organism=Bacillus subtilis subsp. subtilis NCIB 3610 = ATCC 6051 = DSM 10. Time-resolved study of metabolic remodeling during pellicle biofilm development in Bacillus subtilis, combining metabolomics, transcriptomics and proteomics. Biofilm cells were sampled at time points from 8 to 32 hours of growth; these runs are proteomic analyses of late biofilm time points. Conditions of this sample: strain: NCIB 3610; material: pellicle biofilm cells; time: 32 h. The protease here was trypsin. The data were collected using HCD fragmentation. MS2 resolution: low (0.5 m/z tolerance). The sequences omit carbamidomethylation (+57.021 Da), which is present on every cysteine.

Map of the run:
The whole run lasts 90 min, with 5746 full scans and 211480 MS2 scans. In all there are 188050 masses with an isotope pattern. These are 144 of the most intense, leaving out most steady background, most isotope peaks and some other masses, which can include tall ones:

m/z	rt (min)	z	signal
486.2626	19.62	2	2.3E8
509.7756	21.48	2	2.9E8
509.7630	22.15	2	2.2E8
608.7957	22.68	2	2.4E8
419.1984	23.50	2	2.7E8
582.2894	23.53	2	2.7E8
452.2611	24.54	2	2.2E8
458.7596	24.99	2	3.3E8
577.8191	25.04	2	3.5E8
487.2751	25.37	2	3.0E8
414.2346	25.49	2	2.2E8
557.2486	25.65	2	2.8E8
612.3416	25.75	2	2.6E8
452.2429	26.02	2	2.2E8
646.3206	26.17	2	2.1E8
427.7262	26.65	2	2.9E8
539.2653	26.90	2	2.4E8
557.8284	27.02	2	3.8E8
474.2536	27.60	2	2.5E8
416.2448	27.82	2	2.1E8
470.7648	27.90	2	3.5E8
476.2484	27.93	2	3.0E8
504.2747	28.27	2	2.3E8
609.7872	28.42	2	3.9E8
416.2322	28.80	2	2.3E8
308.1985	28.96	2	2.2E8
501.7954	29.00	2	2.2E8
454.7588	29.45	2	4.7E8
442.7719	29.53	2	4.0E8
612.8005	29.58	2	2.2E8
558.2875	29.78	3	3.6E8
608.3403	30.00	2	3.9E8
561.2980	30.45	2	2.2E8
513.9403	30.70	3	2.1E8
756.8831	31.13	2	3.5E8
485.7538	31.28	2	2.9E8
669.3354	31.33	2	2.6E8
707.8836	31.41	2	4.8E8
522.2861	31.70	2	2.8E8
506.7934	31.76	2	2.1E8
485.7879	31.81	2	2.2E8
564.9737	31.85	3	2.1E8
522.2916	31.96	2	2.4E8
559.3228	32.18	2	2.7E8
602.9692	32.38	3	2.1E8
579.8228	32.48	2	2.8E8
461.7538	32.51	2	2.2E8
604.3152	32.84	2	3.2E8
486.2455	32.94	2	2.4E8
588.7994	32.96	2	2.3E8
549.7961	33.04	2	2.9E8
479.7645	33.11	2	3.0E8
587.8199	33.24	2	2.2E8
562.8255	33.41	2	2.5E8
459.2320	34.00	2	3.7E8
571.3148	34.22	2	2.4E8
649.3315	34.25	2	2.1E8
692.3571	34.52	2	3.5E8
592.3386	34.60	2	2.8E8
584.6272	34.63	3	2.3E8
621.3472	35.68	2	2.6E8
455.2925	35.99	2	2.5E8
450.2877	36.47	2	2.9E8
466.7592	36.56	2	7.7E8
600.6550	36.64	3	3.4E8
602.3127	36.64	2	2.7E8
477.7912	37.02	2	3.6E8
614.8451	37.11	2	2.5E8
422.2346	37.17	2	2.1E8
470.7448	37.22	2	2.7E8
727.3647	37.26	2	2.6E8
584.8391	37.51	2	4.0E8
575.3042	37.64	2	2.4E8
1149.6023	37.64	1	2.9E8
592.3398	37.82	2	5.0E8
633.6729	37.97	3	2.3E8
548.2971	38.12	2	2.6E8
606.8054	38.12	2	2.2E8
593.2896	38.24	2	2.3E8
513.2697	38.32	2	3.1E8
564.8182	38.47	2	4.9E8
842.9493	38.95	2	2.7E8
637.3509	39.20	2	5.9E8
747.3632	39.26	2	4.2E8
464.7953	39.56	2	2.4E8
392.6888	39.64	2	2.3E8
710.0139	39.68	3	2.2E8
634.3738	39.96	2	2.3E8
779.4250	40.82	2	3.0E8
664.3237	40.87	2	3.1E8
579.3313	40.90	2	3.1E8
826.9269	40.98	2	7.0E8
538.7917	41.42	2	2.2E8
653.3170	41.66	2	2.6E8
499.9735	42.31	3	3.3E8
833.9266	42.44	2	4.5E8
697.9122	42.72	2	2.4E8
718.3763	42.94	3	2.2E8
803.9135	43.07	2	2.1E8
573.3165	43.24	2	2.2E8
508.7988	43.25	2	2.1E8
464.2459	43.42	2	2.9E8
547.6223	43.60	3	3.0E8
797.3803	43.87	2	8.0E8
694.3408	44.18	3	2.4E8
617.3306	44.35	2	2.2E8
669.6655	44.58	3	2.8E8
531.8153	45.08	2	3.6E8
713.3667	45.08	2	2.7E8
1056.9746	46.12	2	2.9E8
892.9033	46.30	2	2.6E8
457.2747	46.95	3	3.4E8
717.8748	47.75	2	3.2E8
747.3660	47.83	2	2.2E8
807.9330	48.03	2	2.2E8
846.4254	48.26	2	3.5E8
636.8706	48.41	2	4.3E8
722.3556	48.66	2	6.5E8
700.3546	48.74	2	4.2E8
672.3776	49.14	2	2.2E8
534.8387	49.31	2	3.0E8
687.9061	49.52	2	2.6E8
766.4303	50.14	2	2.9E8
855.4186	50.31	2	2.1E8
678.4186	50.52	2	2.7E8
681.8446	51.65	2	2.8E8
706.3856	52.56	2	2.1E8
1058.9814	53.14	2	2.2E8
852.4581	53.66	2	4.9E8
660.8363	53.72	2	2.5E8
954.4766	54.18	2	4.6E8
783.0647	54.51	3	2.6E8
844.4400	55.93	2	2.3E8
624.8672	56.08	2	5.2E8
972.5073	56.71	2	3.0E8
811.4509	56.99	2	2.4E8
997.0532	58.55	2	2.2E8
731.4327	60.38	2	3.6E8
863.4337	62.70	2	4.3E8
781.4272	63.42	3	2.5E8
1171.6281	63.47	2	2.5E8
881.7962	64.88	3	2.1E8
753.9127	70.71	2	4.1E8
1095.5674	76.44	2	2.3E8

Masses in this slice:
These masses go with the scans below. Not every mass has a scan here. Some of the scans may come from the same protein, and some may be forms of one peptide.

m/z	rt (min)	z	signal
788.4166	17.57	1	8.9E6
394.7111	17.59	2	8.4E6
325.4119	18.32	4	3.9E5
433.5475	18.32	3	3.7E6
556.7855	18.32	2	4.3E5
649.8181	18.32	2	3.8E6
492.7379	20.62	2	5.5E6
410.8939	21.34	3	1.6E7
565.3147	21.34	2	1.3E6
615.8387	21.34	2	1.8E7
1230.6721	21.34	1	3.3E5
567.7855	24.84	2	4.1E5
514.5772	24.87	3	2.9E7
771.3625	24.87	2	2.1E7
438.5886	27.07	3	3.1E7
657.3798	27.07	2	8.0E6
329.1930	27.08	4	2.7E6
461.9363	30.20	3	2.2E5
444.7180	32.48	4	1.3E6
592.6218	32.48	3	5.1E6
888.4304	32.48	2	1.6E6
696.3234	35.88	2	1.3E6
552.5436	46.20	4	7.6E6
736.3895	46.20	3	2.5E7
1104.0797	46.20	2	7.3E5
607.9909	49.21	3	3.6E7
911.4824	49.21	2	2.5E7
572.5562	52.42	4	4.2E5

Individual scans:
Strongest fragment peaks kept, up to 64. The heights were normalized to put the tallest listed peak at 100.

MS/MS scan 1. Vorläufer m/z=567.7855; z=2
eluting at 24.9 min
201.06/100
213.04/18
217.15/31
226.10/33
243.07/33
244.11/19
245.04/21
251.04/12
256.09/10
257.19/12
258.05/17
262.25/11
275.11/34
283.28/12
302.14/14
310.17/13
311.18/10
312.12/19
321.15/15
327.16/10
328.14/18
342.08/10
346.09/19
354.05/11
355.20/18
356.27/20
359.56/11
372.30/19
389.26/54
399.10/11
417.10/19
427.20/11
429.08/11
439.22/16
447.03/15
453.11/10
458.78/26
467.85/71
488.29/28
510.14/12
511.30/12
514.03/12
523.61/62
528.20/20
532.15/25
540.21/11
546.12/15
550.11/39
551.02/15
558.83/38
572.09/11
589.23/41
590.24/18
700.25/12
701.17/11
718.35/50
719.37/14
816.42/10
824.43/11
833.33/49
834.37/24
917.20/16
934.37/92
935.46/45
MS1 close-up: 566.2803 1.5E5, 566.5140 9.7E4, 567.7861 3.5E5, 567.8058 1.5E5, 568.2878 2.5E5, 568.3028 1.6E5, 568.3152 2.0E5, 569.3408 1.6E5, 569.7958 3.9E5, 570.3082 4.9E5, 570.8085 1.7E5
Fragment matches: [(275.11, "y(2) +KK"), (389.26, "y(3) +N"), (488.29, "y(4) +V"), (589.23, "y(5) +T"), (718.35, "y(6) +E"), (833.33, "y(7) +D"), (934.37, "y(8) +T"), (467.85, "y(8)++"), (201.06, "b(2) +AE"), (302.14, "b(3) +T"), (417.10, "b(4) +D"), (546.12, "b(5) +E"), (257.19, "y(2)-H2O"), (399.10, "b(4)-H2O"), (528.20, "b(5)-H2O"), (558.83, "precursor-H2O++"), (590.24, "y(5) 13C"), (719.37, "y(6) 13C"), (834.37, "y(7) 13C"), (935.46, "y(8) 13C")]
Top candidate: AETDETVNKK [99%]
Source protein: Triosephosphate isomerase (tpiA, P27876)

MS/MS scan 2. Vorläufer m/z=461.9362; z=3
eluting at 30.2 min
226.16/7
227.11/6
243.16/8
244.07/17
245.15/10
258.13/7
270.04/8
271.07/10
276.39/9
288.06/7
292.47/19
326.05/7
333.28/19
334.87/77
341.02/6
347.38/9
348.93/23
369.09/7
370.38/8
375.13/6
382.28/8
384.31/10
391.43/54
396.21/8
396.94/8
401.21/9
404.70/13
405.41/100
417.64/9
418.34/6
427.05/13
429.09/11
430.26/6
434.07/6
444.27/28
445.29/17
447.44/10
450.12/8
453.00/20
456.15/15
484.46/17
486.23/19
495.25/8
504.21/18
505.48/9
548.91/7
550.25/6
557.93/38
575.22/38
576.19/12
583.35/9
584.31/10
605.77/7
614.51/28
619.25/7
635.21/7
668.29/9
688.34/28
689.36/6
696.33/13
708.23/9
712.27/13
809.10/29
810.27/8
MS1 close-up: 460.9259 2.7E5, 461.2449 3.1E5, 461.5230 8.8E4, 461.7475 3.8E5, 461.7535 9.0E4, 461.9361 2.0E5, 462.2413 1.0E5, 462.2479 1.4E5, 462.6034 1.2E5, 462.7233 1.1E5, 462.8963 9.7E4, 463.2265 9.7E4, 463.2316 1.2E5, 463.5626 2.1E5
Fragment matches: [(333.28, "y(2) +WK"), (504.21, "y(4) +GN"), (575.22, "y(5) +A"), (688.34, "y(6) +I"), (401.21, "y(7)++ +I"), (548.91, "y(9)++ +K[+70.0419]P"), (486.23, "b(3) +MRK[+70.0419]"), (583.35, "b(4) +P"), (696.33, "b(5) +I"), (348.93, "b(5)++"), (405.41, "b(6)++ +I"), (619.25, "b(10)++"), (270.04, "b(2)-H2O"), (271.07, "b(2)-NH3"), (396.21, "b(6)-H2O++"), (456.15, "precursor-H2O+++"), (576.19, "y(5) 13C"), (689.36, "y(6) 13C")]
Top candidate: MRK[+70.0419]PIIAGNWK [85%]
Source protein: Triosephosphate isomerase (tpiA, P27876)

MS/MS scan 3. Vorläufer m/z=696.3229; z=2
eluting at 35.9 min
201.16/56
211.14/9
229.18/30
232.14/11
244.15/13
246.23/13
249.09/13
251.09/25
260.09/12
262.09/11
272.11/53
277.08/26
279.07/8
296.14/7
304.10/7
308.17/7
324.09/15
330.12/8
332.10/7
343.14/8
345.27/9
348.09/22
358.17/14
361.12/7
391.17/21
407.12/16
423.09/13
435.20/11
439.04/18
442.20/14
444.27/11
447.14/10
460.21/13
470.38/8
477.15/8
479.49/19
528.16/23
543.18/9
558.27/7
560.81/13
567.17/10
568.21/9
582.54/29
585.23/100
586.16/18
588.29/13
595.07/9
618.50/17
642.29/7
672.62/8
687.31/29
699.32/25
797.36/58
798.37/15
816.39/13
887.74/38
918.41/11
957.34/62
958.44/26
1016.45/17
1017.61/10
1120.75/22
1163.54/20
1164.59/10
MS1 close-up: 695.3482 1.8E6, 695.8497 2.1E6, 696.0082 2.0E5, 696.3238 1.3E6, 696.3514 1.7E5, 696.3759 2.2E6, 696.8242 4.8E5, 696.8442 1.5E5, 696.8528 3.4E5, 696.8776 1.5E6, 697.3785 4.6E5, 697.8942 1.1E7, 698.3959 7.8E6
Fragment matches: [(304.10, "y(2) +ER"), (391.17, "y(3) +S"), (528.16, "y(4) +H"), (585.23, "y(5) +G"), (797.36, "y(7) +VI"), (957.34, "y(8) +C"), (479.49, "y(8)++"), (560.81, "y(9)++ +Y"), (618.50, "y(10)++ +D"), (272.11, "b(3) +GVD"), (435.20, "b(4) +Y"), (595.07, "b(5) +C"), (470.38, "y(8)-H2O++"), (244.15, "a(3)"), (407.12, "a(4)"), (567.17, "a(5)"), (687.31, "precursor-H2O++"), (586.16, "y(5) 13C"), (798.37, "y(7) 13C"), (958.44, "y(8) 13C")]
Top candidate: GVDYCVIGHSER [99%]
Source protein: Triosephosphate isomerase (tpiA, P27876)

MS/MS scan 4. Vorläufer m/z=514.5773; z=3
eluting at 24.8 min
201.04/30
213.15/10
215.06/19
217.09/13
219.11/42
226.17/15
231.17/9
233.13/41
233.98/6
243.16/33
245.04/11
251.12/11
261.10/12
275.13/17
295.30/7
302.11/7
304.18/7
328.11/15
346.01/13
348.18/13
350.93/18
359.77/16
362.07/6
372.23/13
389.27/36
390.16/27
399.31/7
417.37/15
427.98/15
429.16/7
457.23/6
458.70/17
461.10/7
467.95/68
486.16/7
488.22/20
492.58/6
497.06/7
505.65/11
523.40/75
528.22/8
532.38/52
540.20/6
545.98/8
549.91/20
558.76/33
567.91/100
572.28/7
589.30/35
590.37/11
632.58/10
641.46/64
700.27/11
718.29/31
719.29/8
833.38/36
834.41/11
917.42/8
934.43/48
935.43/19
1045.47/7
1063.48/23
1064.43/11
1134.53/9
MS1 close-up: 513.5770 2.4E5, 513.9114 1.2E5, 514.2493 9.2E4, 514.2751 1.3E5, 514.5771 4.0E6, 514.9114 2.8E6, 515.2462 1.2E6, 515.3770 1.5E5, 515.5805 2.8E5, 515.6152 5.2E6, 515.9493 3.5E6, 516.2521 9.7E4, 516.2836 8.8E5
Relative to scan 1, the neutral mass is about 407.15 Da heavier. The two peak together, so the shorter may have broken off the longer in the ion source. The peaks in common include that scan's y(2), y(3), y(4), y(5), y(6), y(7), y(8) and y(8)++.
Fragment matches: [(275.13, "y(2) +KK"), (389.27, "y(3) +N"), (488.22, "y(4) +V"), (589.30, "y(5) +T"), (295.30, "y(5)++"), (718.29, "y(6) +E"), (359.77, "y(6)++"), (833.38, "y(7) +D"), (417.37, "y(7)++"), (934.43, "y(8) +T"), (467.95, "y(8)++"), (1063.48, "y(9) +E"), (532.38, "y(9)++"), (1134.53, "y(10) +A"), (567.91, "y(10)++"), (641.46, "y(11)++ +F"), (427.98, "y(11)+++"), (261.10, "b(2) +EM"), (372.23, "y(3)-NH3"), (572.28, "y(5)-NH3"), (917.42, "y(8)-NH3"), (458.70, "y(8)-H2O++"), (1045.47, "y(9)-H2O"), (523.40, "y(9)-H2O++"), (461.10, "b(4)-H2O"), (233.13, "a(2)"), (590.37, "y(5) 13C"), (719.29, "y(6) 13C"), (834.41, "y(7) 13C"), (935.43, "y(8) 13C"), (1064.43, "y(9) 13C")]
Top candidate: EMFAETDETVNKK [99%]
Source protein: Triosephosphate isomerase (tpiA, P27876)

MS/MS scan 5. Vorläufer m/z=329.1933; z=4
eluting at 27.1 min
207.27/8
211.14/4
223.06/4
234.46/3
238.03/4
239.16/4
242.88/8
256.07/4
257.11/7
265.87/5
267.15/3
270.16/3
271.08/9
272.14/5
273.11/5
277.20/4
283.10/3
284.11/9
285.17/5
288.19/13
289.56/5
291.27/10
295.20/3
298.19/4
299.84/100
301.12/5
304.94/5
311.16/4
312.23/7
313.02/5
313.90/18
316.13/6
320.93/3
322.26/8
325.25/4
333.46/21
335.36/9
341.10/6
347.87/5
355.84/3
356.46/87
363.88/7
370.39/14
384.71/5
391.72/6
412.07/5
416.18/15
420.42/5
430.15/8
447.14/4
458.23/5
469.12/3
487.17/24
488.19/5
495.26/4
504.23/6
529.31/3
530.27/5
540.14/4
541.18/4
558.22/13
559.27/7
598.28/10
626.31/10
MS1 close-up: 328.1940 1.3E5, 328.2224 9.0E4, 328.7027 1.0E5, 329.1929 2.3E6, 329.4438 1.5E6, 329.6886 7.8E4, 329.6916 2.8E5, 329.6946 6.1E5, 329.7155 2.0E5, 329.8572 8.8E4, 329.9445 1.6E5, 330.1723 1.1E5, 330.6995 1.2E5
Compared with scan 2, the neutral mass is about 70.04 Da lighter. Recurring here: that scan's y(4). Shifted by that mass, divided by the ion's charge: that scan's b(3) to 416.18, b(5) to 626.31, b(5)++ to 313.90, b(6)++ to 370.39.
Fragment matches: [(447.14, "y(3) +NWK"), (504.23, "y(4) +G"), (416.18, "b(3) +MRK"), (626.31, "b(5) +PI"), (313.90, "b(5)++"), (370.39, "b(6)++ +I"), (430.15, "y(3)-NH3"), (487.17, "y(4)-NH3"), (558.22, "y(5)-NH3"), (271.08, "b(2)-NH3 or b(7)+++"), (288.19, "b(2) or y(5)++"), (488.19, "y(4)-NH3 13C")]
Top candidate: MRKPIIAGNWK [99%]
Source protein: Triosephosphate isomerase (tpiA, P27876)

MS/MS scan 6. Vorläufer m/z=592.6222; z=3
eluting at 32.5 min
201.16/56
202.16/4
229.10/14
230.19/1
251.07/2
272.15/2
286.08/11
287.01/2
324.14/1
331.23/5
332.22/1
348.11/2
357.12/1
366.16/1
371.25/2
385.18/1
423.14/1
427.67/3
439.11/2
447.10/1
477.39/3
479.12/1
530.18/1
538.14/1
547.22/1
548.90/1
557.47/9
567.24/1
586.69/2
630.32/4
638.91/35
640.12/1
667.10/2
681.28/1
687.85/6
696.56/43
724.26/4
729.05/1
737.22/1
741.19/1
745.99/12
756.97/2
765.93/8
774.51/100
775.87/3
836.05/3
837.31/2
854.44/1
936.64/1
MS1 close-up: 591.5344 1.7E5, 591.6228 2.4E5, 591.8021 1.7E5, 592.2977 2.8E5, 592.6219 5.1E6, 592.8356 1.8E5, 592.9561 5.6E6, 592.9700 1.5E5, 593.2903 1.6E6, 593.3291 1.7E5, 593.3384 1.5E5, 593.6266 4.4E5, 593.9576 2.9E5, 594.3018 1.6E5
Fragment matches: [(331.23, "y(2) +RR"), (371.25, "y(6)++"), (427.67, "y(7)++ +I"), (477.39, "y(8)++ +V"), (557.47, "y(9)++ +C"), (638.91, "y(10)++ +Y"), (696.56, "y(11)++ +D"), (745.99, "y(12)++ +V"), (774.51, "y(13)++ +G"), (229.10, "b(2) +DL"), (286.08, "b(3) +G"), (724.26, "y(6)-NH3"), (201.16, "a(2)")]
Top candidate: DLGVDYCVIGHSERR [99%]
Source protein: Triosephosphate isomerase (tpiA, P27876)

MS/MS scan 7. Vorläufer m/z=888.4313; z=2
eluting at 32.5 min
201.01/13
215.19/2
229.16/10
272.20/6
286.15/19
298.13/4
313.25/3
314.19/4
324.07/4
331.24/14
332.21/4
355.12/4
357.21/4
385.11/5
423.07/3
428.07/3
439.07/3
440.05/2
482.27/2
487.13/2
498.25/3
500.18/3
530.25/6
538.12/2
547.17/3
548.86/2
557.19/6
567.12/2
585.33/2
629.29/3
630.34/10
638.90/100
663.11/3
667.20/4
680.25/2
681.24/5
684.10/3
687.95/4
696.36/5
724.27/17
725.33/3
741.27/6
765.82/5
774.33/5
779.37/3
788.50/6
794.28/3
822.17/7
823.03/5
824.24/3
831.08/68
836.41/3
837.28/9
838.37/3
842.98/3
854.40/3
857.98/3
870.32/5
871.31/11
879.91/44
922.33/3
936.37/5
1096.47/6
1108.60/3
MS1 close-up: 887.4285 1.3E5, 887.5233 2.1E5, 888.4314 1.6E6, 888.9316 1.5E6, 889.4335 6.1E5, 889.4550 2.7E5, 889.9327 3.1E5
The same neutral mass as scan 6, in a different charge state and at about the same time. Shared peaks include that scan's b(2), b(3), y(2) and y(10)++.
Fragment matches: [(331.24, "y(2) +RR"), (547.17, "y(4) +SE"), (741.27, "y(6) +GH"), (854.40, "y(7) +I"), (638.90, "y(10)++ +YCV"), (831.08, "y(14)++"), (229.16, "b(2) +DL"), (286.15, "b(3) +G"), (385.11, "b(4) +V"), (500.18, "b(5) +D"), (922.33, "b(8) +YCV"), (313.25, "y(2)-H2O"), (314.19, "y(2)-NH3"), (530.25, "y(4)-NH3"), (667.20, "y(5)-NH3"), (724.27, "y(6)-NH3"), (836.41, "y(7)-H2O"), (837.28, "y(7)-NH3"), (1096.47, "y(9)-NH3"), (482.27, "b(5)-H2O"), (201.01, "a(2)"), (357.21, "a(4)"), (725.33, "y(6)-NH3 13C"), (838.37, "y(7)-NH3 13C")]
Top candidate: DLGVDYCVIGHSERR [99%]
Source protein: Triosephosphate isomerase (tpiA, P27876)

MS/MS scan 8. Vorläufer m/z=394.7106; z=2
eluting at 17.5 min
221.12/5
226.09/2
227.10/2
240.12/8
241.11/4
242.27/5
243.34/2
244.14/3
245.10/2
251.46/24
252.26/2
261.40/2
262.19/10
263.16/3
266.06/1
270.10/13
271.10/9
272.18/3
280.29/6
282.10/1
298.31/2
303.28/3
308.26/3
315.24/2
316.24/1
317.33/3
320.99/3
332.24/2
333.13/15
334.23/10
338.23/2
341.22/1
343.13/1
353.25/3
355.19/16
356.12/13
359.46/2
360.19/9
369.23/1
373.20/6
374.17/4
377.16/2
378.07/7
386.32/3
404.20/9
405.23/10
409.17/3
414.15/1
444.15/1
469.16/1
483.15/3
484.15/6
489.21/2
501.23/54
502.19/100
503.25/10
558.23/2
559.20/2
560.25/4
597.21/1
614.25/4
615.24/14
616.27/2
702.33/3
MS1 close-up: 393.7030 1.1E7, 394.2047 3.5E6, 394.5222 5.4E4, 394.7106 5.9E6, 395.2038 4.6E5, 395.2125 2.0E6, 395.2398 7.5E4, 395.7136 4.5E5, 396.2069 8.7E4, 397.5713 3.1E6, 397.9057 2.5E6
Fragment matches: [(262.19, "y(2) +DK"), (333.13, "y(3) +A"), (404.20, "y(4) +A"), (501.23, "y(5) +P"), (251.46, "y(5)++"), (244.14, "y(2)-H2O"), (483.15, "y(5)-H2O"), (270.10, "b(3)-H2O")]
Top candidate: SSIPAADK [90%]
Source protein: Triosephosphate isomerase (tpiA, P27876)

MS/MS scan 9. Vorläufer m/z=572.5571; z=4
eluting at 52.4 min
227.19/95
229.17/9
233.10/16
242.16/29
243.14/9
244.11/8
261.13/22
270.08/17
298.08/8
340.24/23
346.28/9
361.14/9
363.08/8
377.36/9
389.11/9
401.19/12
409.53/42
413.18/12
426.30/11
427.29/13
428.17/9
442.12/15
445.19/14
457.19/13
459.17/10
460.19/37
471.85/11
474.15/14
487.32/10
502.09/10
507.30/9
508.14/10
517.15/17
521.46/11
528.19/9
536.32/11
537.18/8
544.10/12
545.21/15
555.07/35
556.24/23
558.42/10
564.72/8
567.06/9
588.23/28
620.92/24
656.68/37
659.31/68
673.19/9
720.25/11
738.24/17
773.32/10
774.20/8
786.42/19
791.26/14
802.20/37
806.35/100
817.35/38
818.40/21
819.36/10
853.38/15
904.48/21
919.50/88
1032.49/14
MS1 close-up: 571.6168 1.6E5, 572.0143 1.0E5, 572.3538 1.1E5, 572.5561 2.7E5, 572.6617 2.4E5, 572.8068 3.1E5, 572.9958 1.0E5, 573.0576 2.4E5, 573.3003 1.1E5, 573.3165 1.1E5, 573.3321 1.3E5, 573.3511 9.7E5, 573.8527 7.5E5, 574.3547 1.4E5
Fragment matches: [(389.11, "y(3) +LEK"), (536.32, "y(4) +F"), (720.25, "y(6) +AL"), (817.35, "y(7) +P"), (409.53, "y(7)++"), (659.31, "y(12)++"), (521.46, "b(11)++"), (270.08, "b(3)-H2O"), (818.40, "y(7) 13C")]
Top candidate: SSIPAADKAEAVVCAPALFLEK [90%]
Source protein: Triosephosphate isomerase (tpiA, P27876)

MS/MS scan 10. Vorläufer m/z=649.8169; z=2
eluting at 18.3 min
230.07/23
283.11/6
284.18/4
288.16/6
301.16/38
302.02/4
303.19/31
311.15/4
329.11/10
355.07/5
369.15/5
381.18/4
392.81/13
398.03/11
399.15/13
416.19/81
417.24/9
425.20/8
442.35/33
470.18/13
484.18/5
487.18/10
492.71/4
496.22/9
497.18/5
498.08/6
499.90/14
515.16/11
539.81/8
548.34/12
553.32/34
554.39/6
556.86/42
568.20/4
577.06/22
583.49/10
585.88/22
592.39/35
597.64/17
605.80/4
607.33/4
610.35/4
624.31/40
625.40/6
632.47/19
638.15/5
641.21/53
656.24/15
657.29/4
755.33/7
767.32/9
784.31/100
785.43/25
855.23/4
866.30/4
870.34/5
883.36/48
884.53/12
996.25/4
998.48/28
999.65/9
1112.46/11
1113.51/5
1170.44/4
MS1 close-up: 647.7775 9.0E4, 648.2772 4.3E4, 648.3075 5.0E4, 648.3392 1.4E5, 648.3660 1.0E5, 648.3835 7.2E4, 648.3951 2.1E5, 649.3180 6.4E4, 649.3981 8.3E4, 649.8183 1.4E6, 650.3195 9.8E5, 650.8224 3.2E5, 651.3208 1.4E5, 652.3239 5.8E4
Fragment matches: [(303.19, "y(2) +RK"), (553.32, "y(4) +HI"), (624.31, "y(5) +A"), (784.31, "y(6) +C"), (392.81, "y(6)++"), (883.36, "y(7) +V"), (998.48, "y(8) +D"), (499.90, "y(8)++"), (1112.46, "y(9) +N"), (556.86, "y(9)++"), (592.39, "y(10)++ +A"), (301.16, "b(3) +DAN"), (515.16, "b(5) +DV"), (996.25, "b(9)"), (607.33, "y(5)-NH3"), (767.32, "y(6)-NH3"), (583.49, "y(10)-H2O++"), (283.11, "b(3)-H2O"), (398.03, "b(4)-H2O"), (498.08, "b(5)-NH3"), (487.18, "a(5)"), (855.23, "a(8)"), (399.15, "b(4)-NH3 or y(3)-NH3"), (416.19, "y(3) or b(4)"), (442.35, "y(7)++ or b(8)++"), (641.21, "precursor-H2O++"), (554.39, "y(4) 13C"), (625.40, "y(5) 13C"), (785.43, "y(6) 13C"), (884.53, "y(7) 13C"), (999.65, "y(8) 13C"), (1113.51, "y(9) 13C")]
Top candidate: DANDVCAHIRK [99%]
Source protein: Triosephosphate isomerase (tpiA, P27876)

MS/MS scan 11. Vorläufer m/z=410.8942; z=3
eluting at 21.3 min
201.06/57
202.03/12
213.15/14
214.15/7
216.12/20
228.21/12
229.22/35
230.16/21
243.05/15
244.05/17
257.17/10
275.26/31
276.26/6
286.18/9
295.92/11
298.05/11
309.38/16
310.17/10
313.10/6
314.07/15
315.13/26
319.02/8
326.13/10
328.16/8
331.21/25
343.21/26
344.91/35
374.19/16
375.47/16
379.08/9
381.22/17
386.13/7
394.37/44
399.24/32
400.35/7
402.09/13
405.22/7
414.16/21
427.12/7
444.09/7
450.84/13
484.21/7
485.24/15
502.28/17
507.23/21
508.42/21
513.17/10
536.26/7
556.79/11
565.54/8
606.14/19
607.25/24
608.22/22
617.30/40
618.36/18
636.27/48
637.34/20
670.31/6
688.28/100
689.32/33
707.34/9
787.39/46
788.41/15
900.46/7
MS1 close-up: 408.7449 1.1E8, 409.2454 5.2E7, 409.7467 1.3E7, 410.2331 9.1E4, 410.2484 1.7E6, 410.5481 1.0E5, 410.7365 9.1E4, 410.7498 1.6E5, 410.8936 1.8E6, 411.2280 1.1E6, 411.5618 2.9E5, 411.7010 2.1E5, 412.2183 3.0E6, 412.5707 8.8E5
Fragment matches: [(275.26, "y(2) +KK"), (374.19, "y(3) +V"), (502.28, "y(4) +Q"), (617.30, "y(5) +D"), (309.38, "y(5)++"), (688.28, "y(6) +A"), (344.91, "y(6)++"), (787.39, "y(7) +V"), (394.37, "y(7)++"), (900.46, "y(8) +L"), (450.84, "y(8)++"), (508.42, "y(9)++ +D"), (565.54, "y(10)++ +N"), (216.12, "b(2) +TN"), (331.21, "b(3) +D"), (444.09, "b(4) +L"), (484.21, "y(4)-H2O"), (670.31, "y(6)-H2O"), (313.10, "b(3)-H2O"), (314.07, "b(3)-NH3"), (427.12, "b(4)-NH3"), (405.22, "precursor-H2O+++"), (618.36, "y(5) 13C"), (689.32, "y(6) 13C"), (788.41, "y(7) 13C")]
Top candidate: TNDLVADQVKK [99%]
Source protein: Triosephosphate isomerase (tpiA, P27876)

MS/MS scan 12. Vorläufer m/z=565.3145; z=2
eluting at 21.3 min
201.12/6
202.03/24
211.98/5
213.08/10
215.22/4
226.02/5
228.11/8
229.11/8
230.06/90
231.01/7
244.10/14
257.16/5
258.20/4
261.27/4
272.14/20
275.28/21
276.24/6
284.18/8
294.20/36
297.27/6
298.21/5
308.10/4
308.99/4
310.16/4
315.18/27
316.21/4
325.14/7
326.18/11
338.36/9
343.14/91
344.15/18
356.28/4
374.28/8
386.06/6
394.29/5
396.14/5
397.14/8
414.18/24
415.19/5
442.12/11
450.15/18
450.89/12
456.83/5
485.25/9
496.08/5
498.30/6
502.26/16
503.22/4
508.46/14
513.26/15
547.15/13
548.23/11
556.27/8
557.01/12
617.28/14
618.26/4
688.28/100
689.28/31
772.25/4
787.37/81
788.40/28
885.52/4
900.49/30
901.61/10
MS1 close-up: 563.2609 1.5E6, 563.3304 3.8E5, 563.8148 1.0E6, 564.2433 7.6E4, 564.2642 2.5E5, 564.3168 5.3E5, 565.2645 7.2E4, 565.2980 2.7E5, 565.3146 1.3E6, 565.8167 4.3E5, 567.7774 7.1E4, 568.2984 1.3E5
Against scan 11, this peptide measures about 101.05 Da lighter. The two peak together, so the shorter may have broken off the longer in the ion source. The peaks in common include that scan's y(4), y(5), y(6), y(7), y(7)++, y(8), y(8)++ and y(9)++. Moved by the same mass: that scan's b(3) to 230.06 (b(2) here), b(4) to 343.14 (b(3) here).
Fragment matches: [(275.28, "y(2) +KK"), (374.28, "y(3) +V"), (502.26, "y(4) +Q"), (617.28, "y(5) +D"), (688.28, "y(6) +A"), (787.37, "y(7) +V"), (394.29, "y(7)++"), (900.49, "y(8) +L"), (450.89, "y(8)++"), (508.46, "y(9)++ +D"), (230.06, "b(2) +ND"), (343.14, "b(3) +L"), (442.12, "b(4) +V"), (513.26, "b(5) +A"), (257.16, "y(2)-H2O"), (356.28, "y(3)-H2O"), (211.98, "b(2)-H2O"), (213.08, "b(2)-NH3"), (325.14, "b(3)-H2O"), (326.18, "b(3)-NH3"), (496.08, "b(5)-NH3"), (202.03, "a(2)"), (315.18, "a(3)"), (414.18, "a(4)"), (485.25, "y(4)-NH3 or a(5)"), (556.27, "precursor-H2O++"), (503.22, "y(4) 13C"), (618.26, "y(5) 13C"), (689.28, "y(6) 13C"), (788.40, "y(7) 13C"), (901.61, "y(8) 13C")]
Top candidate: NDLVADQVKK [99%]
Source protein: Triosephosphate isomerase (tpiA, P27876)

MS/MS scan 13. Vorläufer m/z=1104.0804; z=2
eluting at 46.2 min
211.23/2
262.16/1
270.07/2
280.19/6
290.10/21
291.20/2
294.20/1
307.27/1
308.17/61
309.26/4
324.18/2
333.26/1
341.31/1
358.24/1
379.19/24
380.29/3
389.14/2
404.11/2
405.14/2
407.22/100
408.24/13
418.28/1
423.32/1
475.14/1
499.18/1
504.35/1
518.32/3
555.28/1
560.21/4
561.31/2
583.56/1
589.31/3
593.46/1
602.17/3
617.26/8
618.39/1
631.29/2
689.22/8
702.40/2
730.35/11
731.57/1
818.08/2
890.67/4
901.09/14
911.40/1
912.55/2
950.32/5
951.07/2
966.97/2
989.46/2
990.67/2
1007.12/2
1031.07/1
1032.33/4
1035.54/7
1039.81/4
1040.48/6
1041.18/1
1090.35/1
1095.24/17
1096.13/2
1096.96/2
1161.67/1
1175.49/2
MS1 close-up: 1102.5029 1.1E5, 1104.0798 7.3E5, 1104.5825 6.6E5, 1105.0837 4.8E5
Fragment matches: [(560.21, "y(5)"), (689.22, "y(6) +E"), (1032.33, "y(9) +TLE"), (901.09, "y(16)++"), (950.32, "y(17)++ +V"), (1035.54, "y(19)++ +GI"), (308.17, "b(3) +HGI"), (407.22, "b(4) +V"), (617.26, "b(6) +PI"), (730.35, "b(7) +I"), (989.46, "b(9) +CV"), (290.10, "b(3)-H2O"), (389.14, "b(4)-H2O"), (280.19, "a(3)"), (379.19, "a(4)"), (589.31, "a(6)"), (1095.24, "precursor-H2O++"), (408.24, "b(4) 13C"), (561.31, "y(5) 13C"), (618.39, "b(6) 13C")]
Top candidate: HGIVPIICVGETLEEREAGK [99%]
Source protein: Triosephosphate isomerase (tpiA, P27876)

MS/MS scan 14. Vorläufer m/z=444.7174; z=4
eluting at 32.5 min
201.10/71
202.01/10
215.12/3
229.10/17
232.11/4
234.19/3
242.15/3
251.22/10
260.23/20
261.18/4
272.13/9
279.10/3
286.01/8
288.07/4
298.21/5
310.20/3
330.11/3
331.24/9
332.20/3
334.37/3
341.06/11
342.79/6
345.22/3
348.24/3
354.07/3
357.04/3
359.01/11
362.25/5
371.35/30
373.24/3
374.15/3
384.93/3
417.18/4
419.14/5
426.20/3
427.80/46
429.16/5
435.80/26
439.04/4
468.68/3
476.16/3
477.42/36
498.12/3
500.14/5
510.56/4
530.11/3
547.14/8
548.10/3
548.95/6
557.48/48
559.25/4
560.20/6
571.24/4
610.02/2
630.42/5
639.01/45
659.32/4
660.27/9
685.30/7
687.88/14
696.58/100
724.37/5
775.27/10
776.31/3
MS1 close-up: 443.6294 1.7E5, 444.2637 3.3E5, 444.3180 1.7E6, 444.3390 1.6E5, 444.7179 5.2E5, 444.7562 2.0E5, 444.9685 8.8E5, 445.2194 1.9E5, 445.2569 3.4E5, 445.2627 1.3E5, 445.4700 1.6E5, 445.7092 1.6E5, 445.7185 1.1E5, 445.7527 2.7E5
Same neutral mass as scan 6, at another charge and at about the same time. Shared peaks include that scan's b(3), y(2), y(6)++, y(7)++, y(8)++, y(9)++, y(10)++ and y(11)++.
Fragment matches: [(331.24, "y(2) +RR"), (371.35, "y(6)++"), (427.80, "y(7)++ +I"), (477.42, "y(8)++ +V"), (557.48, "y(9)++ +C"), (639.01, "y(10)++ +Y"), (696.58, "y(11)++ +D"), (229.10, "b(2) +DL"), (286.01, "b(3) +G"), (500.14, "b(5) +VD"), (201.10, "a(2)")]
Top candidate: DLGVDYCVIGHSERR [99%]
Source protein: Triosephosphate isomerase (tpiA, P27876)

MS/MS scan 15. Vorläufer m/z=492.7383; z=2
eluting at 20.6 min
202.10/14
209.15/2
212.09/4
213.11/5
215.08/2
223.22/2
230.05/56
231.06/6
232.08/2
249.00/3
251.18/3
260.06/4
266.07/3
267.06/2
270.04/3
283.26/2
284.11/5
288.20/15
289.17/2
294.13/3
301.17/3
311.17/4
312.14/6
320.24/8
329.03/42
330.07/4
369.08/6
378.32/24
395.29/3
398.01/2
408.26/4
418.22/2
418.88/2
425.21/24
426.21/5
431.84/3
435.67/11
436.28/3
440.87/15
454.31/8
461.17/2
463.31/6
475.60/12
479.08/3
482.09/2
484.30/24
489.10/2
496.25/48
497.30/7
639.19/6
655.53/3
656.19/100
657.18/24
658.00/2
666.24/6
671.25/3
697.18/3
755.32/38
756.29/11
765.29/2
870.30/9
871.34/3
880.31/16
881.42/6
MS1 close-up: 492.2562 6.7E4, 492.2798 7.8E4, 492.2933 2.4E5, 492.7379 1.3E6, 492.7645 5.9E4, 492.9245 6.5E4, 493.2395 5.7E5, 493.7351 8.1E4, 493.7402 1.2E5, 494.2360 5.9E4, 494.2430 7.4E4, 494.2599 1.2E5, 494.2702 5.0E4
Fragment matches: [(288.20, "y(2) +IR"), (425.21, "y(3) +H"), (496.25, "y(4) +A"), (656.19, "y(5) +C"), (755.32, "y(6) +V"), (378.32, "y(6)++"), (870.30, "y(7) +D"), (435.67, "y(7)++"), (230.05, "b(2) +ND"), (329.03, "b(3) +V"), (489.10, "b(4) +C"), (697.18, "b(6) +AH"), (408.26, "y(3)-NH3"), (212.09, "b(2)-H2O"), (311.17, "b(3)-H2O"), (312.14, "b(3)-NH3"), (202.10, "a(2)"), (301.17, "a(3)"), (461.17, "a(4)"), (426.21, "y(3) 13C"), (497.30, "y(4) 13C"), (657.18, "y(5) 13C"), (756.29, "y(6) 13C"), (871.34, "y(7) 13C")]
Top candidate: NDVCAHIR [99%]
Source protein: Triosephosphate isomerase (tpiA, P27876)

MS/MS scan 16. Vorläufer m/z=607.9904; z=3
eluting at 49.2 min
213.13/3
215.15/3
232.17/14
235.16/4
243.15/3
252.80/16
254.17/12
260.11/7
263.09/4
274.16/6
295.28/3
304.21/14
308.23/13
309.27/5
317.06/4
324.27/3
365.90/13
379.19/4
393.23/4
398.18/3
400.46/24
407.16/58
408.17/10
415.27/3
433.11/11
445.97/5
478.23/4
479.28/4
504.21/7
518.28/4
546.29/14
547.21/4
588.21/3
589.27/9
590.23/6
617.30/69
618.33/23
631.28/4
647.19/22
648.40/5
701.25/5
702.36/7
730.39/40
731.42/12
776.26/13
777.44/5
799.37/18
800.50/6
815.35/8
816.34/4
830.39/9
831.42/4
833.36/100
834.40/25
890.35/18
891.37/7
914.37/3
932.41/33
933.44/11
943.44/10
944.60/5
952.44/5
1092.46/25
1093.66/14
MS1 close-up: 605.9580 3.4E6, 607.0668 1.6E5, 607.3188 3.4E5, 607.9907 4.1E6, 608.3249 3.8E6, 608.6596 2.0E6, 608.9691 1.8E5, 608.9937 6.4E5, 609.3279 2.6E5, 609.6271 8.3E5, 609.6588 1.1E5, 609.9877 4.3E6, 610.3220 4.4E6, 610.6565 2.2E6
Against scan 13, this peptide measures about 385.20 Da lighter. The peaks in common include scan 13's b(3), b(4), b(6) and b(7). Shifted by that mass: that scan's y(6) to 304.21 (y(2) here), y(9) to 647.19 (y(5) here).
Fragment matches: [(304.21, "y(2) +ER"), (433.11, "y(3) +E"), (546.29, "y(4) +L"), (647.19, "y(5) +T"), (324.27, "y(5)++"), (776.26, "y(6) +E"), (833.36, "y(7) +G"), (932.41, "y(8) +V"), (1092.46, "y(9) +C"), (308.23, "b(3) +HGI"), (407.16, "b(4) +V"), (504.21, "b(5) +P"), (252.80, "b(5)++"), (617.30, "b(6) +I"), (730.39, "b(7) +I"), (365.90, "b(7)++"), (890.35, "b(8) +C"), (588.21, "b(11)++ +VGE"), (914.37, "y(8)-H2O"), (379.19, "a(4)"), (702.36, "a(7)"), (815.35, "y(7)-H2O or b(15)-H2O++"), (408.17, "b(4) 13C"), (547.21, "y(4) 13C"), (618.33, "b(6) 13C"), (731.42, "b(7) 13C"), (777.44, "y(6) 13C"), (834.40, "y(7) 13C"), (891.37, "b(8) 13C"), (933.44, "y(8) 13C"), (1093.66, "y(9) 13C")]
Top candidate: HGIVPIICVGETLEER [99%]
Source protein: Triosephosphate isomerase (tpiA, P27876)

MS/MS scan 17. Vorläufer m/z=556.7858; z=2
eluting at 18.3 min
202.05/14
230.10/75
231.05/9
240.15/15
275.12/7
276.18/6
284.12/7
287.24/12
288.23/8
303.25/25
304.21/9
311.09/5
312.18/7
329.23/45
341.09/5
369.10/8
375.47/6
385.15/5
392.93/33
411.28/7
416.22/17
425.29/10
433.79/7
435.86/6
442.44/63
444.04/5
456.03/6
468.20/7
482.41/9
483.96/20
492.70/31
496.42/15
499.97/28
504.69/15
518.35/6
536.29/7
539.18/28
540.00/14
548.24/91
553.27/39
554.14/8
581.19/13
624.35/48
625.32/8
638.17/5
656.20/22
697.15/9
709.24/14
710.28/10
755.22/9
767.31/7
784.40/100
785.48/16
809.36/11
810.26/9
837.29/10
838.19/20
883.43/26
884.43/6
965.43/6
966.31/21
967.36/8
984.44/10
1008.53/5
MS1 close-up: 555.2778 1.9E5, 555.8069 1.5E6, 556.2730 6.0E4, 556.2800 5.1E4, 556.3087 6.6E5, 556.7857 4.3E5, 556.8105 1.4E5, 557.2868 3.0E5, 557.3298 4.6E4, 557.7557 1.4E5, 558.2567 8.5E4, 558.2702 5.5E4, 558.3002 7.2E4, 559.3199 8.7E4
Compared with scan 15, the neutral mass is about 128.10 Da heavier. Shared peaks include scan 15's b(2), b(3) and b(6). Shifted by that mass: scan 15's y(2) to 416.22 (y(3) here), y(3) to 553.27 (y(4) here), y(4) to 624.35 (y(5) here), y(5) to 784.40 (y(6) here), y(6) to 883.43 (y(7) here).
Fragment matches: [(303.25, "y(2) +RK"), (416.22, "y(3) +I"), (553.27, "y(4) +H"), (624.35, "y(5) +A"), (784.40, "y(6) +C"), (392.93, "y(6)++"), (883.43, "y(7) +V"), (442.44, "y(7)++"), (499.97, "y(8)++ +D"), (230.10, "b(2) +ND"), (329.23, "b(3) +V"), (697.15, "b(6) +CAH"), (966.31, "b(8) +IR"), (536.29, "y(4)-NH3"), (767.31, "y(6)-NH3"), (311.09, "b(3)-H2O"), (312.18, "b(3)-NH3"), (202.05, "a(2)"), (554.14, "y(4) 13C"), (625.32, "y(5) 13C"), (785.48, "y(6) 13C"), (884.43, "y(7) 13C"), (967.36, "b(8) 13C")]
Top candidate: NDVCAHIRK [99%]
Source protein: Triosephosphate isomerase (tpiA, P27876)

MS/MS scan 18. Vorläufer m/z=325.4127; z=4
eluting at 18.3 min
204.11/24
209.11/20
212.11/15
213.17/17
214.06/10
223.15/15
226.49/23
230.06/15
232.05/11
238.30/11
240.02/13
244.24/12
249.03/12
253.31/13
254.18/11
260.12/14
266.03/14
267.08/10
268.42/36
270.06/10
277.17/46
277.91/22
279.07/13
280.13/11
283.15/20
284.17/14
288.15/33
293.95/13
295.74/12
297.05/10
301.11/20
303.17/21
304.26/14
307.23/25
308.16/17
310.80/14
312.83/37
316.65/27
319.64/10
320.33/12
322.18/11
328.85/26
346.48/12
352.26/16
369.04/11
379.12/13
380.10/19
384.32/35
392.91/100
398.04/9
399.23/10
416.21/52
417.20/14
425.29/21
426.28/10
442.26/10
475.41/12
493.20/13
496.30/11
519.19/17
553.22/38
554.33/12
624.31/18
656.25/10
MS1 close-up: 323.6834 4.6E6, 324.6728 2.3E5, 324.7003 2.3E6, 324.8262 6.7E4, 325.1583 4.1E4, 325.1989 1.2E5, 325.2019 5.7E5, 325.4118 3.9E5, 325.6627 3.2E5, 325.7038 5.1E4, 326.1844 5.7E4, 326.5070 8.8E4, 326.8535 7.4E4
Same neutral mass as scan 10, at another charge and at about the same time. Shared peaks include scan 10's b(3), y(2), y(4), y(5) and y(6)++.
Fragment matches: [(303.17, "y(2) +RK"), (416.21, "y(3) +I"), (553.22, "y(4) +H"), (277.17, "y(4)++"), (624.31, "y(5) +A"), (312.83, "y(5)++"), (392.91, "y(6)++ +C"), (301.11, "b(3) +DAN"), (399.23, "y(3)-NH3"), (398.04, "b(4)-H2O"), (442.26, "b(8)++ or y(7)++"), (417.20, "y(3) 13C"), (554.33, "y(4) 13C")]
Top candidate: DANDVCAHIRK [99%]
Source protein: Triosephosphate isomerase (tpiA, P27876)

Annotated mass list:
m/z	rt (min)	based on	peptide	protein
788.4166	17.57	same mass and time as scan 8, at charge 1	SSIPAADK	tpiA
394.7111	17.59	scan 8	SSIPAADK	tpiA
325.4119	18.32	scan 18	DANDVCAHIRK	tpiA
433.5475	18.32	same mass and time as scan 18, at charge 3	DANDVCAHIRK	tpiA
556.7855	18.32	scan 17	NDVCAHIRK	tpiA
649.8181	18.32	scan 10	DANDVCAHIRK	tpiA
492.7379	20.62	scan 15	NDVCAHIR	tpiA
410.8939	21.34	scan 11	TNDLVADQVKK	tpiA
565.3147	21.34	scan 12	NDLVADQVKK	tpiA
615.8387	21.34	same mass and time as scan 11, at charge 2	TNDLVADQVKK	tpiA
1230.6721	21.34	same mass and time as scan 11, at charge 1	TNDLVADQVKK	tpiA
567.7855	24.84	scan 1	AETDETVNKK	tpiA
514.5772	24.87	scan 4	EMFAETDETVNKK	tpiA
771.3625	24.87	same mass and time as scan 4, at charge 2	EMFAETDETVNKK	tpiA
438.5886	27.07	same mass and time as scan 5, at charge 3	MRKPIIAGNWK	tpiA
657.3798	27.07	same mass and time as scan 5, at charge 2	MRKPIIAGNWK	tpiA
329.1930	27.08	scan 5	MRKPIIAGNWK	tpiA
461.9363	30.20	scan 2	MRK[+70.0419]PIIAGNWK	tpiA
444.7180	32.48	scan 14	DLGVDYCVIGHSERR	tpiA
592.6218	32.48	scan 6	DLGVDYCVIGHSERR	tpiA
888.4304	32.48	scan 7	DLGVDYCVIGHSERR	tpiA
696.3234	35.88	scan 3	GVDYCVIGHSER	tpiA
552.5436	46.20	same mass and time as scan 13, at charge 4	HGIVPIICVGETLEEREAGK	tpiA
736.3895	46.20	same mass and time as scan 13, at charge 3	HGIVPIICVGETLEEREAGK	tpiA
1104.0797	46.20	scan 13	HGIVPIICVGETLEEREAGK	tpiA
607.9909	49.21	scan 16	HGIVPIICVGETLEER	tpiA
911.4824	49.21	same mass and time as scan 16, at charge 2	HGIVPIICVGETLEER	tpiA
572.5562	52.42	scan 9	SSIPAADKAEAVVCAPALFLEK	tpiA

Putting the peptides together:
- Scans 1, 2, 3, 4, 5, 6, 7, 8, 9, 10, 11, 12, 13, 14, 15, 16, 17 and 18: 14 peptides of Triosephosphate isomerase (tpiA, P27876). These scans cover residues 1-11, 28-49, 85-112, 119-149 and 182-192 of its 253 residues.